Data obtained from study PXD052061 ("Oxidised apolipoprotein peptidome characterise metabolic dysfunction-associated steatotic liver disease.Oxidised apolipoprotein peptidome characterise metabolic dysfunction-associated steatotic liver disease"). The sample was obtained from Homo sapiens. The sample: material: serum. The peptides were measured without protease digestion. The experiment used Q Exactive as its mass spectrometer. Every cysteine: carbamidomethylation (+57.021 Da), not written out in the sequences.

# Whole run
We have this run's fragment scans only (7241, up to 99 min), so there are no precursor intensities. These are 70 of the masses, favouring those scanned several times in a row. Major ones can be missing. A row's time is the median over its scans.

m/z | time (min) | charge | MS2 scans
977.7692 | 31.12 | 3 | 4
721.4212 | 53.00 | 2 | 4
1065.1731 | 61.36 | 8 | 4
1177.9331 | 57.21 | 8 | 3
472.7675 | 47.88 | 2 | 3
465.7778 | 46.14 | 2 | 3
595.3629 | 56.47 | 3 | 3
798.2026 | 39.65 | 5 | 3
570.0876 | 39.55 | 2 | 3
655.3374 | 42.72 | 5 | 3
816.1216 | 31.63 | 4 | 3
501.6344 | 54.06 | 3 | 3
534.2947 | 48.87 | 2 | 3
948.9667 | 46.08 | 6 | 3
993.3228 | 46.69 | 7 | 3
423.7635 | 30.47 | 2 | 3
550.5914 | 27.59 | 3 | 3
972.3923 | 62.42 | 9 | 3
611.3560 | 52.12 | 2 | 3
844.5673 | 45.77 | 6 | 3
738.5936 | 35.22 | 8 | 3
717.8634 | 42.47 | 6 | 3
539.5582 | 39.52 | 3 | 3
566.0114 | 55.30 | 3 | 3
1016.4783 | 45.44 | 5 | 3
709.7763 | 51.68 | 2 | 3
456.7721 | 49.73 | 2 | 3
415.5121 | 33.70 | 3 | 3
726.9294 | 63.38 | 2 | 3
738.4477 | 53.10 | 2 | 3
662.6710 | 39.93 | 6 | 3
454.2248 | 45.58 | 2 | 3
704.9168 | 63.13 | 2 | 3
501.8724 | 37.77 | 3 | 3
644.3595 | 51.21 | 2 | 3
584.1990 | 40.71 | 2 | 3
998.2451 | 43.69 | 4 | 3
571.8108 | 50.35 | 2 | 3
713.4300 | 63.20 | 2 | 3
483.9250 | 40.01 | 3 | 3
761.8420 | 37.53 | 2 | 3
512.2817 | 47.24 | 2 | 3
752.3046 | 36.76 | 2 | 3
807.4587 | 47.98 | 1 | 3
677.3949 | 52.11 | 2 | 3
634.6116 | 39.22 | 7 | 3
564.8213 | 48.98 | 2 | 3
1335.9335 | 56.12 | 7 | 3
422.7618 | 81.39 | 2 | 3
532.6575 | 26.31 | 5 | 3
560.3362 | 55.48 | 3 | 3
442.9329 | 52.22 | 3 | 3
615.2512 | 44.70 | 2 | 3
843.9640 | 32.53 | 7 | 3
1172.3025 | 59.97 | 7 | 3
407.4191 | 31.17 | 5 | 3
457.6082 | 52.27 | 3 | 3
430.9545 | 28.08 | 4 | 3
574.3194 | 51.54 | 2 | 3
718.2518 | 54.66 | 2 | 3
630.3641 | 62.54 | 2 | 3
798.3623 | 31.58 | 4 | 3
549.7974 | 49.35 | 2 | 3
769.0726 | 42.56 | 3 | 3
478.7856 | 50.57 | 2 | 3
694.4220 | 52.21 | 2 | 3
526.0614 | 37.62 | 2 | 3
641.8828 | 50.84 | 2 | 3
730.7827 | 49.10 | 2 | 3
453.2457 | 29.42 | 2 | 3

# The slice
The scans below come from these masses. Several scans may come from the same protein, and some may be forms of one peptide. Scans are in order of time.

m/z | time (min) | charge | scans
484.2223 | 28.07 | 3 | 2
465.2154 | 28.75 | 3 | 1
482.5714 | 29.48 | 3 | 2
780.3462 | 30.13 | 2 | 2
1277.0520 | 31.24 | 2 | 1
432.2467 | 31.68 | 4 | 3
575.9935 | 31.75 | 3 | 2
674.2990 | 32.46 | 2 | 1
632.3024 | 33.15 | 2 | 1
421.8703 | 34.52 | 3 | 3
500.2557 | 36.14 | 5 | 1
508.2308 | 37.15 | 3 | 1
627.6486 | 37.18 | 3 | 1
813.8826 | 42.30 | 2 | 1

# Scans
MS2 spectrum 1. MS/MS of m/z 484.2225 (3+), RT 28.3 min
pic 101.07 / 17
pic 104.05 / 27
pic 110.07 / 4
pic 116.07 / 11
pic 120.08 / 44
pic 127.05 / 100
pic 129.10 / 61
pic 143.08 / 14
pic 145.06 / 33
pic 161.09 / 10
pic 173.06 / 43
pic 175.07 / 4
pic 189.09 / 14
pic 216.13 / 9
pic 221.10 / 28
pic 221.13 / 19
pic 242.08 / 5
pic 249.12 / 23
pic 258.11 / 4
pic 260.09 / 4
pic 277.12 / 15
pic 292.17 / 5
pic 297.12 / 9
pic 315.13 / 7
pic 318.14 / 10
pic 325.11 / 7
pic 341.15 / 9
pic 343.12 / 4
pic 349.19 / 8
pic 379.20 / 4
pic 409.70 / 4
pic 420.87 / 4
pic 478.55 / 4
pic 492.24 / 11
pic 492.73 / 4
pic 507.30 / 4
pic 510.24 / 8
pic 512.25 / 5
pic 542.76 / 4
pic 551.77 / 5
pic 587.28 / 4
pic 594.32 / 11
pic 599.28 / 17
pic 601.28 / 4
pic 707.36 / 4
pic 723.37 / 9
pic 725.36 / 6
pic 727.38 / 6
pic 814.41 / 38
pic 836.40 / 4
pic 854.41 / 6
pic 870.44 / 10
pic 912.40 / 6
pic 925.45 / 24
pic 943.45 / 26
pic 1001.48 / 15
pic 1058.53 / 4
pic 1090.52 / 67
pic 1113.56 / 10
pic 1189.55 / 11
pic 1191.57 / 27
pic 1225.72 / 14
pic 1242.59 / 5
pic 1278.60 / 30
Annotation:
Imm-M: 104.05
Imm-F: 120.08
a2: 145.06
internal-ST-CO: 161.09
b2: 173.06
internal-ST: 189.09
internal-SK: 216.13
y2: 221.10
internal-TF-CO: 221.13
b3-H2O: 242.08
internal-TF: 249.12
b3: 260.09
internal-FE: 277.12
internal-YK: 292.17
b4-H2O: 343.12
y3: 349.19
internal-KSY: 379.20
p-NH3+++: 478.55
internal-SYKM: 510.24
y4: 512.25
y10-H2O++: 587.28
y5: 599.28
y6: 727.38
y7: 814.41
y8-H2O: 925.45
y8: 943.45
y9: 1090.52
y10: 1191.57
y11: 1278.60
Leading candidate: GDSTFESKSYKMA
Probability: 99%

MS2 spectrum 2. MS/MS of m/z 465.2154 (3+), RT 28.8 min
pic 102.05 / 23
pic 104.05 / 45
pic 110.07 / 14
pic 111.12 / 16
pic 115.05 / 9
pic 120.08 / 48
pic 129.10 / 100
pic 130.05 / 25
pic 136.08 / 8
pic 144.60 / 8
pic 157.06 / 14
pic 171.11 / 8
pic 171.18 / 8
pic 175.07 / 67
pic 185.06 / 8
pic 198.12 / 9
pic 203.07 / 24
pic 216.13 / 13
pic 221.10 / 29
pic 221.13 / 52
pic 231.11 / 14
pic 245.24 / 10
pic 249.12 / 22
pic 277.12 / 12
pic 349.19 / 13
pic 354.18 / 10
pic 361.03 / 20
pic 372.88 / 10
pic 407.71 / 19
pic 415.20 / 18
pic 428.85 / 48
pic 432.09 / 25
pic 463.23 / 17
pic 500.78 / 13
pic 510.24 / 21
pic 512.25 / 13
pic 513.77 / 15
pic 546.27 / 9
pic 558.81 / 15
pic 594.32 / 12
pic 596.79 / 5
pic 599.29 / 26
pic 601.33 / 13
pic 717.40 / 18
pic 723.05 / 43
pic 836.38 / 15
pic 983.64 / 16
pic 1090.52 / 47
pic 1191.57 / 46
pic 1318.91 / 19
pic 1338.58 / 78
Against scan 1, the neutral mass is about 57.02 Da lighter. Recurring here: scan 1's y2, y3, y4, y5, y9 and y10. Shifted by that mass: scan 1's b3 to 203.07 (b2 here).
Annotation:
Imm-E: 102.05
Imm-M: 104.05
Imm-F: 120.08
Imm-Y: 136.08
a2: 175.07
b2-H2O: 185.06
b2: 203.07
y2: 221.10
y3: 349.19
y7++: 407.71
y8-H2O++: 463.23
internal-SYKM: 510.24
y4: 512.25
y5: 599.29
y9: 1090.52
y10: 1191.57
Leading candidate: DSTFESKSYKMA
Probability: 99%

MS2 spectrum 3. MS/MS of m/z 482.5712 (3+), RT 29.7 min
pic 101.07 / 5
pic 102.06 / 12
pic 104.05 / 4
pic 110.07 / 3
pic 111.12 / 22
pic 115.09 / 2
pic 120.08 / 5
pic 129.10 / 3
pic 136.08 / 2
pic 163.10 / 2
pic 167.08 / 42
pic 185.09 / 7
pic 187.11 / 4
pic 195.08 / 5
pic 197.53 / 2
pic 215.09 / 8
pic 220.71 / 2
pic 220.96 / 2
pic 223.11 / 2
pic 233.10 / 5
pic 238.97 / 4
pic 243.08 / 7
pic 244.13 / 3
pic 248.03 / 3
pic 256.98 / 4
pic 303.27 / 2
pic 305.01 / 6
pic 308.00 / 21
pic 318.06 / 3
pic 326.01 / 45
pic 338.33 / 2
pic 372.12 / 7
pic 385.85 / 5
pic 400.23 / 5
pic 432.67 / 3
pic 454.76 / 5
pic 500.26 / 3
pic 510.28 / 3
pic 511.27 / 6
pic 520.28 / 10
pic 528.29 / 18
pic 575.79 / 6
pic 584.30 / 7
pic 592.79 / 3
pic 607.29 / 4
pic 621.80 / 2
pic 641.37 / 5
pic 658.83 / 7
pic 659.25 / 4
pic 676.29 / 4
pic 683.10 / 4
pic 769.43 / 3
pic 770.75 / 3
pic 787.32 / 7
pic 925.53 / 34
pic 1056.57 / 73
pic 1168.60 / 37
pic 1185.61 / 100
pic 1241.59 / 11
Annotation:
Imm-Q: 101.07
a1: 102.06
Imm-M: 104.05
y2: 187.11
a2: 233.10
b2-H2O: 243.08
y3: 244.13
b3-H2O: 372.12
y4: 400.23
y8-NH3++: 454.76
y5-NH3: 511.27
y9-NH3++: 520.28
y5: 528.29
y10-H2O++: 584.30
b9-H2O++: 592.79
b10-NH3++: 621.80
y6: 641.37
y11++: 658.83
b5-H2O: 659.25
y7: 769.43
b6-H2O: 787.32
y8: 925.53
y9: 1056.57
y10-NH3: 1168.60
y10: 1185.61
b10-H2O: 1241.59
Leading candidate: EMEMRQLQRGPA
Probability: 99%

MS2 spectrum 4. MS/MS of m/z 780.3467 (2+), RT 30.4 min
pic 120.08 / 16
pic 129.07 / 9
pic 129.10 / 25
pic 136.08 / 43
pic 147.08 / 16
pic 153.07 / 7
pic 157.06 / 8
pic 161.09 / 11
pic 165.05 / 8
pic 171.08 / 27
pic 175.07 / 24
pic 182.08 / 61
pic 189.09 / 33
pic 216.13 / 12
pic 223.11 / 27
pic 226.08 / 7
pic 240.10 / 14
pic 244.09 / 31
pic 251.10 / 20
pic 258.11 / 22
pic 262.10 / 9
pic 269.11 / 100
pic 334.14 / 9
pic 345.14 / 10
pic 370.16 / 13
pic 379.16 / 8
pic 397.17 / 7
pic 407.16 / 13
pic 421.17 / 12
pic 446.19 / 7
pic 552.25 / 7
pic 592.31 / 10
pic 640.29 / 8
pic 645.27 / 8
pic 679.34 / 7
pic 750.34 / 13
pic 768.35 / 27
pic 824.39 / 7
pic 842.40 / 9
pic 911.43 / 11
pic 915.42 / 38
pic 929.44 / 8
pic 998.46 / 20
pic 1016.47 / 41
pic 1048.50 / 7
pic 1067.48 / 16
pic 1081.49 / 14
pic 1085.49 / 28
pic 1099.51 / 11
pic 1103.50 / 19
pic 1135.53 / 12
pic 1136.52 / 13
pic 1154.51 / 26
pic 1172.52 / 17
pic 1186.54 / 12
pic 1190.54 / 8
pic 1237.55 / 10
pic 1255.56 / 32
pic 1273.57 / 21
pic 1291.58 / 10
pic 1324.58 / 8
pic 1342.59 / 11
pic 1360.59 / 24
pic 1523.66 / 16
Annotation:
Imm-F: 120.08
Imm-Y: 136.08
a2: 147.08
b2-H2O: 157.06
internal-TS-CO: 161.09
internal-TS-H2O: 171.08
b2: 175.07
y1: 182.08
internal-TS: 189.09
internal-SK: 216.13
b3-H2O: 244.09
y2-H2O: 251.10
b3: 262.10
y2: 269.11
y3: 370.16
b4-H2O: 407.16
b10++: 552.25
b6: 640.29
y6: 645.27
b7-H2O: 750.34
b7: 768.35
b8: 915.42
b9-H2O: 998.46
b9: 1016.47
y9: 1048.50
b10-H2O: 1085.49
b10: 1103.50
y10: 1135.53
b11-H2O: 1172.52
b11: 1190.54
b12-H2O: 1273.57
b12: 1291.58
b13-H2O: 1360.59
Leading candidate: SSSYSKQFTSSTSY
Probability: 99%

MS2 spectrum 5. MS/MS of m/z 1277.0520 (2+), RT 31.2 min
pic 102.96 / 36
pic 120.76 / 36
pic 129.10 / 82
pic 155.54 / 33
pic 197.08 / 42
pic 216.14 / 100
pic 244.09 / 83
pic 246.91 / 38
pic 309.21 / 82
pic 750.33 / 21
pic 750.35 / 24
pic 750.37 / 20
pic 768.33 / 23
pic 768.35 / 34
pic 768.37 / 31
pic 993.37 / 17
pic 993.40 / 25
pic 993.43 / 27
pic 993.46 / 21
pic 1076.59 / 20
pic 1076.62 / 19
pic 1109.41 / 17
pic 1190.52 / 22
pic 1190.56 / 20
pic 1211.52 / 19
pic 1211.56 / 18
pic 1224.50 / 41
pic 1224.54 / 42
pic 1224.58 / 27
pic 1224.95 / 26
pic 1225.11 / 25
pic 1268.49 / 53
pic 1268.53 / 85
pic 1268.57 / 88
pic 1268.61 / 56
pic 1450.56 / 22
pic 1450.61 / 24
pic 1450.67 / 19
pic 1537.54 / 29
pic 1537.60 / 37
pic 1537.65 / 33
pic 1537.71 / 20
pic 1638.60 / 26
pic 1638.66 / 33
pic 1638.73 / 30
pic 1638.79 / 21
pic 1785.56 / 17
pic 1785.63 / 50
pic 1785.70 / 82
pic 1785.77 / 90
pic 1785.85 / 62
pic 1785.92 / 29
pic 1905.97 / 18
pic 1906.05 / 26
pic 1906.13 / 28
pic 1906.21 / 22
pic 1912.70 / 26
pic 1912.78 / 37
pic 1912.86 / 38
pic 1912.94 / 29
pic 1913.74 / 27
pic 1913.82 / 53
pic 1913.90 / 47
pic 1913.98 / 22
Compared with scan 4, the neutral mass is about 993.41 Da heavier. Shared peaks include scan 4's b7 and b11. Moved by the same mass: that scan's y6 to 1638.66 (y15 here).
Annotation:
b3-H2O: 244.09
b7-H2O: 750.33
b7: 768.35
b11: 1190.52
b22++: 1224.54
p-NH3++: 1268.53
y13: 1450.61
y14: 1537.65
y15: 1638.66
y16: 1785.77
y17: 1913.82
Leading candidate: SSSYSKQFTSSTSYNRGDSTFES
Probability: 90%

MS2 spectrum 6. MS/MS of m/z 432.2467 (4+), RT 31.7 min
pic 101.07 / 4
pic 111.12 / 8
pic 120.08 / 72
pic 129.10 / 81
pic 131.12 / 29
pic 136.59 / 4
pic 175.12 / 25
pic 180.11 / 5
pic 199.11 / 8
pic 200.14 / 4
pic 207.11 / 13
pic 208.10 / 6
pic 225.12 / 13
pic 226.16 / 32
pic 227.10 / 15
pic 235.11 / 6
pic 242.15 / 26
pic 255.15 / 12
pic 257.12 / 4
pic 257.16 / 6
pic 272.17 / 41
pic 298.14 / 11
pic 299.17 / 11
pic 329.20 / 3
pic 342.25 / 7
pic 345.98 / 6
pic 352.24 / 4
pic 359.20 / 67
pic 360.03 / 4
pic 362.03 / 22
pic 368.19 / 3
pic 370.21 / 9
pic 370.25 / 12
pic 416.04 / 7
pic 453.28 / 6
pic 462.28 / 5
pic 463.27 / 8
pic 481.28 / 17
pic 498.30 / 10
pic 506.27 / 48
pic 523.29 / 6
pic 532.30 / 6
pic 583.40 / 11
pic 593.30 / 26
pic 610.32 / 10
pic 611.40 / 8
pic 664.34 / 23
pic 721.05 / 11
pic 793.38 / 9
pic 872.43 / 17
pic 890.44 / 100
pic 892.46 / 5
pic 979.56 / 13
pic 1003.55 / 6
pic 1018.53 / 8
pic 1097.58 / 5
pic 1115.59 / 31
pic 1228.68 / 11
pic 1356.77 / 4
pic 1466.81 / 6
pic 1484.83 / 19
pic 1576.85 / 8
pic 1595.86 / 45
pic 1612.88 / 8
Annotation:
Imm-Q: 101.07
Imm-F: 120.08
y2++: 136.59
y1: 175.12
y3++: 180.11
internal-PE-CO: 199.11
internal-AK: 200.14
internal-SF-CO: 207.11
b2-NH3: 225.12
internal-PK: 226.16
internal-PE: 227.10
internal-SF: 235.11
b2: 242.15
y2-NH3: 255.15
internal-QGA: 257.12
internal-GAK: 257.16
y2: 272.17
internal-PEA: 298.14
b3: 299.17
y3: 359.20
b4: 370.21
internal-GAKI: 370.25
b5-NH3: 481.28
b5: 498.30
y4: 506.27
y5: 593.30
internal-PKPEAS: 610.32
y6: 664.34
y7: 793.38
y8-H2O: 872.43
y8: 890.44
y9: 1018.53
y10-H2O: 1097.58
y10: 1115.59
y11: 1228.68
y12: 1356.77
y14-H2O: 1466.81
y14: 1484.83
y15-NH3: 1595.86
y15: 1612.88
Leading candidate: LQGAKIPKPEASFSPR
Probability: 99%

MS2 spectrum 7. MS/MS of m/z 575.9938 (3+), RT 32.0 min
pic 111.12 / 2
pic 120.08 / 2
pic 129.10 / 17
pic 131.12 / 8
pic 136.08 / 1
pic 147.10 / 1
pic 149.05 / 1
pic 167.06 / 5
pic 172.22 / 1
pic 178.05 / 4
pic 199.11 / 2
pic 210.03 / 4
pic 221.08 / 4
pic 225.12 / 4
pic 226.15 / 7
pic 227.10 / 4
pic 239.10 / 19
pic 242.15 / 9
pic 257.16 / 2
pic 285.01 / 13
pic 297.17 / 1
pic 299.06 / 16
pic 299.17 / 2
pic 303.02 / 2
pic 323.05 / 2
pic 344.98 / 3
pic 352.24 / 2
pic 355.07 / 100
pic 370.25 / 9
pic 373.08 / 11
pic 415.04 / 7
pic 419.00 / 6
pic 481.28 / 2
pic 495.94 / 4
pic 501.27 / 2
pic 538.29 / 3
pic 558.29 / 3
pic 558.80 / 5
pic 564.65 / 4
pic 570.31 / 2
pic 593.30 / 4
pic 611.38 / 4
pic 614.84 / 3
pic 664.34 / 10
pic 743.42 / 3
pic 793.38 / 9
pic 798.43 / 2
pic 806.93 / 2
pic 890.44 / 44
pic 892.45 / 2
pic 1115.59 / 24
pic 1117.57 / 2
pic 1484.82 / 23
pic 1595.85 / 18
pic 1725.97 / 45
The same neutral mass as scan 6, in a different charge state and at about the same time. The peaks in common include scan 6's b2, b3, y5, y6, y7, y8, y10 and y14.
Annotation:
Imm-F: 120.08
b2-NH3: 225.12
b2: 242.15
internal-GAK: 257.16
b3: 299.17
internal-GAKI: 370.25
b5-NH3: 481.28
y10++: 558.29
p-NH3+++: 570.31
y5: 593.30
b6: 611.38
y11++: 614.84
y6: 664.34
y7: 793.38
y15-NH3++: 798.43
y15++: 806.93
y8: 890.44
y10: 1115.59
y14: 1484.82
y15-NH3: 1595.85
p: 1725.97
Leading candidate: LQGAKIPKPEASFSPR
Probability: 99%

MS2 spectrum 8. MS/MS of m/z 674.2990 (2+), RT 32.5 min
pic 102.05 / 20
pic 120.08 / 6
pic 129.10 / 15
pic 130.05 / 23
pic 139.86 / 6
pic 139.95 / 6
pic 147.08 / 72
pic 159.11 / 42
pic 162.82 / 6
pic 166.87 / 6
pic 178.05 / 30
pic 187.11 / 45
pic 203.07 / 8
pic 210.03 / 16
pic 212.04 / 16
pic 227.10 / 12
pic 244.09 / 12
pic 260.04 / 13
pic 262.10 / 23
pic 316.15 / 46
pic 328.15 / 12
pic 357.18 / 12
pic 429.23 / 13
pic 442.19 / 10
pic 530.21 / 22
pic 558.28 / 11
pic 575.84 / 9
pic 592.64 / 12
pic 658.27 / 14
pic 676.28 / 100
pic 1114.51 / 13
Annotation:
Imm-E: 102.05
y1-NH3: 130.05
y1: 147.08
a2: 159.11
b2: 187.11
internal-SD: 203.07
internal-PE: 227.10
y2-H2O: 244.09
y2: 262.10
b3: 316.15
internal-PET: 328.15
internal-IEN: 357.18
b4: 429.23
internal-NPET: 442.19
internal-PETSD: 530.21
b5: 558.28
y6-H2O: 658.27
y6: 676.28
Leading candidate: SVEIENPETSDQ
Probability: 99%

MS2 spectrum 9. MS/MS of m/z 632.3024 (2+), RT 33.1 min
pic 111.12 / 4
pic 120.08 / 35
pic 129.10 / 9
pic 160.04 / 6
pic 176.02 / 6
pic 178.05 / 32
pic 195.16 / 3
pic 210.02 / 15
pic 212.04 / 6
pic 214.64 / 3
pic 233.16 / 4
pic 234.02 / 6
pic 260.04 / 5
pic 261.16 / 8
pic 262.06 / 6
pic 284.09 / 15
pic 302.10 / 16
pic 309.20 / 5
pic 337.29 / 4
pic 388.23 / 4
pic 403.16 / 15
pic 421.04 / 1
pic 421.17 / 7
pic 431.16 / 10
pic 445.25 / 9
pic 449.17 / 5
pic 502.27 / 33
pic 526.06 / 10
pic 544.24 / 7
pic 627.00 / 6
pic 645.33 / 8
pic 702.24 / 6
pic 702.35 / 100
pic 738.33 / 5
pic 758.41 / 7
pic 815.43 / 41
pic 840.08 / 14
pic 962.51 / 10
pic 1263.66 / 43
Annotation:
Imm-F: 120.08
internal-FL-CO: 233.16
internal-FL: 261.16
b3-H2O: 284.09
b3: 302.10
y4: 388.23
a4: 421.17
b4-H2O: 431.16
y5: 445.25
b4: 449.17
y6: 502.27
b5-H2O: 544.24
y8: 702.35
y9: 815.43
y10: 962.51
Leading candidate: EGDFLAEGGGVRG
Probability: 99%

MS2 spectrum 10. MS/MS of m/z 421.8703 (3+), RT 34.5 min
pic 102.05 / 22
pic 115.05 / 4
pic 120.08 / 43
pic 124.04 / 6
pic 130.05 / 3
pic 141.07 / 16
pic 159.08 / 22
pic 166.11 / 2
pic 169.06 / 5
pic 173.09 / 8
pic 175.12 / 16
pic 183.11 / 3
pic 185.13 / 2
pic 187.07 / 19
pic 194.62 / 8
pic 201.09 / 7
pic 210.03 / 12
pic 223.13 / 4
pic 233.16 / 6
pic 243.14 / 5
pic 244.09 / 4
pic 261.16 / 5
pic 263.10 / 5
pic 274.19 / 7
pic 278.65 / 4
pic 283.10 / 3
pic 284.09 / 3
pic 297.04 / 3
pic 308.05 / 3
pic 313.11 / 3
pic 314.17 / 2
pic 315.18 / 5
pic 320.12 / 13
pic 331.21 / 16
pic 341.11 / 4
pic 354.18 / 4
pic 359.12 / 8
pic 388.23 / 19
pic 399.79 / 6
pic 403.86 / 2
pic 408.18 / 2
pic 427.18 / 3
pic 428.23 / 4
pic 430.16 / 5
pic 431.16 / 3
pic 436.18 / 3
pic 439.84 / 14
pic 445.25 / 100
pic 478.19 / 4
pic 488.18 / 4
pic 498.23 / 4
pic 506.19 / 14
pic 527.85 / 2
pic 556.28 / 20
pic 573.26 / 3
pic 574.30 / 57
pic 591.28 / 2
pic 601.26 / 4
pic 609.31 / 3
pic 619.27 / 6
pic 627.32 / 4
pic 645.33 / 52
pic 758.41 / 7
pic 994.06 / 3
Annotation:
internal-GG: 115.05
Imm-F: 120.08
a2: 159.08
y3++: 166.11
b2-H2O: 169.06
internal-AE-CO: 173.09
y1: 175.12
internal-LA: 185.13
b2: 187.07
y4++: 194.62
internal-AE: 201.09
y5++: 223.13
internal-FL-CO: 233.16
b3: 244.09
internal-FL: 261.16
internal-DF: 263.10
y2: 274.19
y6-H2O++: 278.65
y7-H2O++: 314.17
internal-GDF: 320.12
y3: 331.21
b4-H2O: 341.11
b4: 359.12
y4: 388.23
y5-NH3: 428.23
y5: 445.25
a5: 478.19
b5-H2O: 488.18
b5: 506.19
y6-H2O: 556.28
y6: 574.30
a6: 591.28
b6-H2O: 601.26
b6: 619.27
y7-H2O: 627.32
y7: 645.33
y8: 758.41
Leading candidate: GEGDFLAEGGGVR
Probability: 99%

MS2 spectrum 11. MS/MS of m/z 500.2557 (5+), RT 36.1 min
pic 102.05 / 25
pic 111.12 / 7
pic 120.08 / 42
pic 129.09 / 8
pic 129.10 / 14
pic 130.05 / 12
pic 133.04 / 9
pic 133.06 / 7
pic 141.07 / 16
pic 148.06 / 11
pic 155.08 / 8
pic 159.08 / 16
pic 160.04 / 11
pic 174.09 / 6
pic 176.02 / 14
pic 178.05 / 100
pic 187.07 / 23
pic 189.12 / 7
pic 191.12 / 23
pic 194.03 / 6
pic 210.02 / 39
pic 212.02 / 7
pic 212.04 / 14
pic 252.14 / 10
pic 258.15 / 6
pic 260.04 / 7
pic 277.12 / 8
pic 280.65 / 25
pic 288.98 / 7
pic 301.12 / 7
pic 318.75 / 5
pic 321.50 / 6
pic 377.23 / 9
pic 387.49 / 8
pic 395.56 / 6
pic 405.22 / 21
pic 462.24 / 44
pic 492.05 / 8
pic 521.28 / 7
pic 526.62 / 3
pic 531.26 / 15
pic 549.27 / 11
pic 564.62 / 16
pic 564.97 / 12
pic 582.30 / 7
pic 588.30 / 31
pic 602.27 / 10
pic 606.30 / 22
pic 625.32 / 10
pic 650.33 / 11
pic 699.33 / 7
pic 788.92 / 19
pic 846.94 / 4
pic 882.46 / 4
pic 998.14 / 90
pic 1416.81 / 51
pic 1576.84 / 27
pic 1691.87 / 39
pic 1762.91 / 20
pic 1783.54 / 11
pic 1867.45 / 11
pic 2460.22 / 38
Annotation:
Imm-F: 120.08
y1-H2O: 130.05
Imm-C(cam): 133.04
y1: 148.06
b2: 258.15
a3: 377.23
b3: 405.22
b4: 462.24
a5: 521.28
b5-H2O: 531.26
b5: 549.27
y14+++: 564.62
y15+++: 588.30
b6: 606.30
y17+++: 650.33
y13++: 788.92
y12: 1416.81
y13: 1576.84
y14: 1691.87
y15: 1762.91
Leading candidate: RTFGSGEADCGLRPLFEKKSLE
Probability: 90%

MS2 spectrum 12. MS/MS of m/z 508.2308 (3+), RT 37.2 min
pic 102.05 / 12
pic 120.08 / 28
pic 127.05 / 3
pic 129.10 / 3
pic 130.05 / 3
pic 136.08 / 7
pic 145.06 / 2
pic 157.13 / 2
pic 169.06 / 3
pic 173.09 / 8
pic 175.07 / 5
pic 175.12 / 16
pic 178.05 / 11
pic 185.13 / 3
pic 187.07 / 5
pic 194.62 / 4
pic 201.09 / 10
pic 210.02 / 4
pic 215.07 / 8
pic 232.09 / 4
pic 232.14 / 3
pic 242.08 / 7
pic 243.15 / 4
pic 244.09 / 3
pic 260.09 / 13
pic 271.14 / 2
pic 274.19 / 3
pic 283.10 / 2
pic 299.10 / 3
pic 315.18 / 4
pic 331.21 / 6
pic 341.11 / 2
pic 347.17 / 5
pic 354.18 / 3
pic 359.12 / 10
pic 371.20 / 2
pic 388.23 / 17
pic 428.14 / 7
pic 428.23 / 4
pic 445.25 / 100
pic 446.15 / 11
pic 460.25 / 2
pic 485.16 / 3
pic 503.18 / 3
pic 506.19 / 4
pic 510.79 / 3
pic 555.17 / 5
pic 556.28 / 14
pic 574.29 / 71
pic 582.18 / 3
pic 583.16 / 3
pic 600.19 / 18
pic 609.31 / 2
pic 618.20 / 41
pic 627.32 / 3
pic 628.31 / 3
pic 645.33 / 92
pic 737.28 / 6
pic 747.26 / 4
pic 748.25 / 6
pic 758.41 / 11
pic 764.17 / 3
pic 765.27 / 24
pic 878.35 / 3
Annotation:
Imm-F: 120.08
a2: 175.07
y4++: 194.62
a3: 232.09
y2: 232.14
b3-H2O: 242.08
internal-GEG: 244.09
b3: 260.09
internal-GGGV: 271.14
y3: 331.21
internal-GEGD: 359.12
y4-NH3: 371.20
y4: 388.23
b5-H2O: 428.14
y5-NH3: 428.23
y5: 445.25
b5: 446.15
Leading candidate: DSGEGDFLAEGGGVRG
Probability: 65%
Next best: DSGEGDFLAGEGGVRG, 25%

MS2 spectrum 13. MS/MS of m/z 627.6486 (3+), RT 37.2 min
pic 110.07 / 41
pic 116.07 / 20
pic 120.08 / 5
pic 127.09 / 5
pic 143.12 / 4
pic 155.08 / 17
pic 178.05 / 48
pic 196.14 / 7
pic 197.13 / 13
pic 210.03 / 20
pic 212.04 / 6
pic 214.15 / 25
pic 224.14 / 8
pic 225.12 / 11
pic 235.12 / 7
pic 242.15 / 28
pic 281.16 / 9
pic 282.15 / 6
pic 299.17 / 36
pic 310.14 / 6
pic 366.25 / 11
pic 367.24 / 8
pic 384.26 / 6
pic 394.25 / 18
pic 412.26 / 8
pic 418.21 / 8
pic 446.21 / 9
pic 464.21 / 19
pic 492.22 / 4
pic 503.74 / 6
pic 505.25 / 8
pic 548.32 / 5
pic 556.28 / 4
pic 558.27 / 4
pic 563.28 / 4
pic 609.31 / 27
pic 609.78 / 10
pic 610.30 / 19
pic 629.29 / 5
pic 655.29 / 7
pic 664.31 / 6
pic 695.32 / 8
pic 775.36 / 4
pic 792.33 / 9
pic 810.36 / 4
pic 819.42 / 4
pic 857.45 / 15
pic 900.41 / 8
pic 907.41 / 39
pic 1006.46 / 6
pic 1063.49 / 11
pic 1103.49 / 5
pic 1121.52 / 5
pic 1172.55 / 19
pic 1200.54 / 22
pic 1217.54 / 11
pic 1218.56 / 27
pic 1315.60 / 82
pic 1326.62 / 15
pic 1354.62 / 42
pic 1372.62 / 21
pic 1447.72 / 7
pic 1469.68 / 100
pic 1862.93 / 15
Annotation:
Imm-H: 110.07
y1: 116.07
internal-PG-CO: 127.09
internal-PG: 155.08
internal-VP: 197.13
a2: 214.15
b2-H2O: 224.14
b2-NH3: 225.12
y2-H2O: 235.12
b2: 242.15
b3-H2O: 281.16
b3-NH3: 282.15
b3: 299.17
internal-PPD: 310.14
a4: 384.26
b4-H2O: 394.25
b4: 412.26
internal-PGPPD: 464.21
y9++: 503.74
b6-H2O: 548.32
y5: 558.27
internal-PGPPDV: 563.28
y11++: 609.78
internal-PDHAAY: 655.29
y6: 695.32
y7-H2O: 792.33
y7: 810.36
b9-H2O: 857.45
y8: 907.41
y9: 1006.46
y10-H2O: 1103.49
y10: 1121.52
y11-H2O: 1200.54
y11: 1218.56
y12: 1315.60
y13-H2O: 1354.62
y13: 1372.62
b15-H2O: 1447.72
y14: 1469.68
Leading candidate: QLGLPGPPDVPDHAAYHP
Probability: 99%

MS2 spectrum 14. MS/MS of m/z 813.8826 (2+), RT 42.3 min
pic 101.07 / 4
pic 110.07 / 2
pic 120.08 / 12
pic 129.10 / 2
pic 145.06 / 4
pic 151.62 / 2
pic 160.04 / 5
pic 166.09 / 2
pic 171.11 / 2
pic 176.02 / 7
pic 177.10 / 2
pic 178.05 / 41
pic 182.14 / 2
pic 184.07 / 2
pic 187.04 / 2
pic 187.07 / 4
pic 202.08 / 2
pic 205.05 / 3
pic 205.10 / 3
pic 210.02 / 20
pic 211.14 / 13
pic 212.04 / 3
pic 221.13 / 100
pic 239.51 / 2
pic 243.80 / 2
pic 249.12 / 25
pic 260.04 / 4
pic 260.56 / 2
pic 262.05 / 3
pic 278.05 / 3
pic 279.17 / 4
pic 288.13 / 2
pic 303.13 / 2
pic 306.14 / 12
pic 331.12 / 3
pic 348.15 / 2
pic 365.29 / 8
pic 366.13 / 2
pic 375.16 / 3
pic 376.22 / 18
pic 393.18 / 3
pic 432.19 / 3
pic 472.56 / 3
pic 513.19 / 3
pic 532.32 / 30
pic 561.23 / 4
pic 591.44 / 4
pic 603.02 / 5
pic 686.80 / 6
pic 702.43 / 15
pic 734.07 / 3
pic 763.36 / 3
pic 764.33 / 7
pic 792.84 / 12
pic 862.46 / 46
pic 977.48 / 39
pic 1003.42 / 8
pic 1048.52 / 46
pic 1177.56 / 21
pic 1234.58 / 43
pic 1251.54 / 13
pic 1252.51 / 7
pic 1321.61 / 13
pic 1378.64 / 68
Annotation:
Imm-F: 120.08
internal-GS: 145.06
y1: 166.09
internal-GL: 171.11
internal-FG-CO: 177.10
internal-GSG-H2O: 184.07
internal-GE: 187.07
internal-GSG: 202.08
internal-FG: 205.10
internal-PL: 211.14
a2: 221.13
b2: 249.12
y2: 279.17
b3-H2O: 288.13
b3: 306.14
internal-GSGE: 331.12
b4-H2O: 375.16
y3: 376.22
b4: 393.18
b5-H2O: 432.19
y4: 532.32
b6-H2O: 561.23
y6: 702.43
y14++: 763.36
y7: 862.46
y8: 977.48
y9: 1048.52
y10: 1177.56
y11: 1234.58
b12: 1251.54
y12: 1321.61
y13: 1378.64
Leading candidate: TFGSGEADCGLRPLF
Probability: 99%

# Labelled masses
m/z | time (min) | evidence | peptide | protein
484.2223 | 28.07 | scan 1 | GDSTFESKSYKMA | FGA
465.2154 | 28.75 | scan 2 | DSTFESKSYKMA | FGA
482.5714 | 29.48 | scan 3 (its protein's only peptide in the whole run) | EMEMRQLQRGPA | CPN1 (rests on one peptide)
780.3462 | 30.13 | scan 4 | SSSYSKQFTSSTSY | FGA
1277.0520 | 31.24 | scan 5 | SSSYSKQFTSSTSYNRGDSTFES | FGA
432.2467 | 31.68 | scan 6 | LQGAKIPKPEASFSPR | ITIH4
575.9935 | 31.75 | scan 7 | LQGAKIPKPEASFSPR | ITIH4
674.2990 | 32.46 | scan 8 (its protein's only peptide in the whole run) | SVEIENPETSDQ | GYPA (rests on one peptide)
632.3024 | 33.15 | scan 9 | EGDFLAEGGGVRG | FGA
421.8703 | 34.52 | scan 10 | GEGDFLAEGGGVR | FGA
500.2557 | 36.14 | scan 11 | RTFGSGEADCGLRPLFEKKSLE | F2
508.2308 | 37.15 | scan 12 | DSGEGDFLAEGGGVRG (uncertain) | FGA, if the peptide is right
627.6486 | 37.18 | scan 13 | QLGLPGPPDVPDHAAYHP | ITIH4
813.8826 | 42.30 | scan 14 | TFGSGEADCGLRPLF | F2

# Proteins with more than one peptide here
- Scans 1, 2, 4, 5, 9 and 10: 6 peptides of Fibrinogen alpha chain (FGA, P02671). These scans cover residues 23-36 and 576-604 of its 866 residues. Scan 12 may belong here too.
- Scans 6, 7 and 13: 2 peptides of Inter-alpha-trypsin inhibitor heavy chain H4 (ITIH4, Q14624). These scans cover residues 629-644 and 669-686 of its 930 residues.
- Scans 11 and 14: 2 peptides of Prothrombin (F2, P00734). These scans cover residues 327-348 of its 622 residues.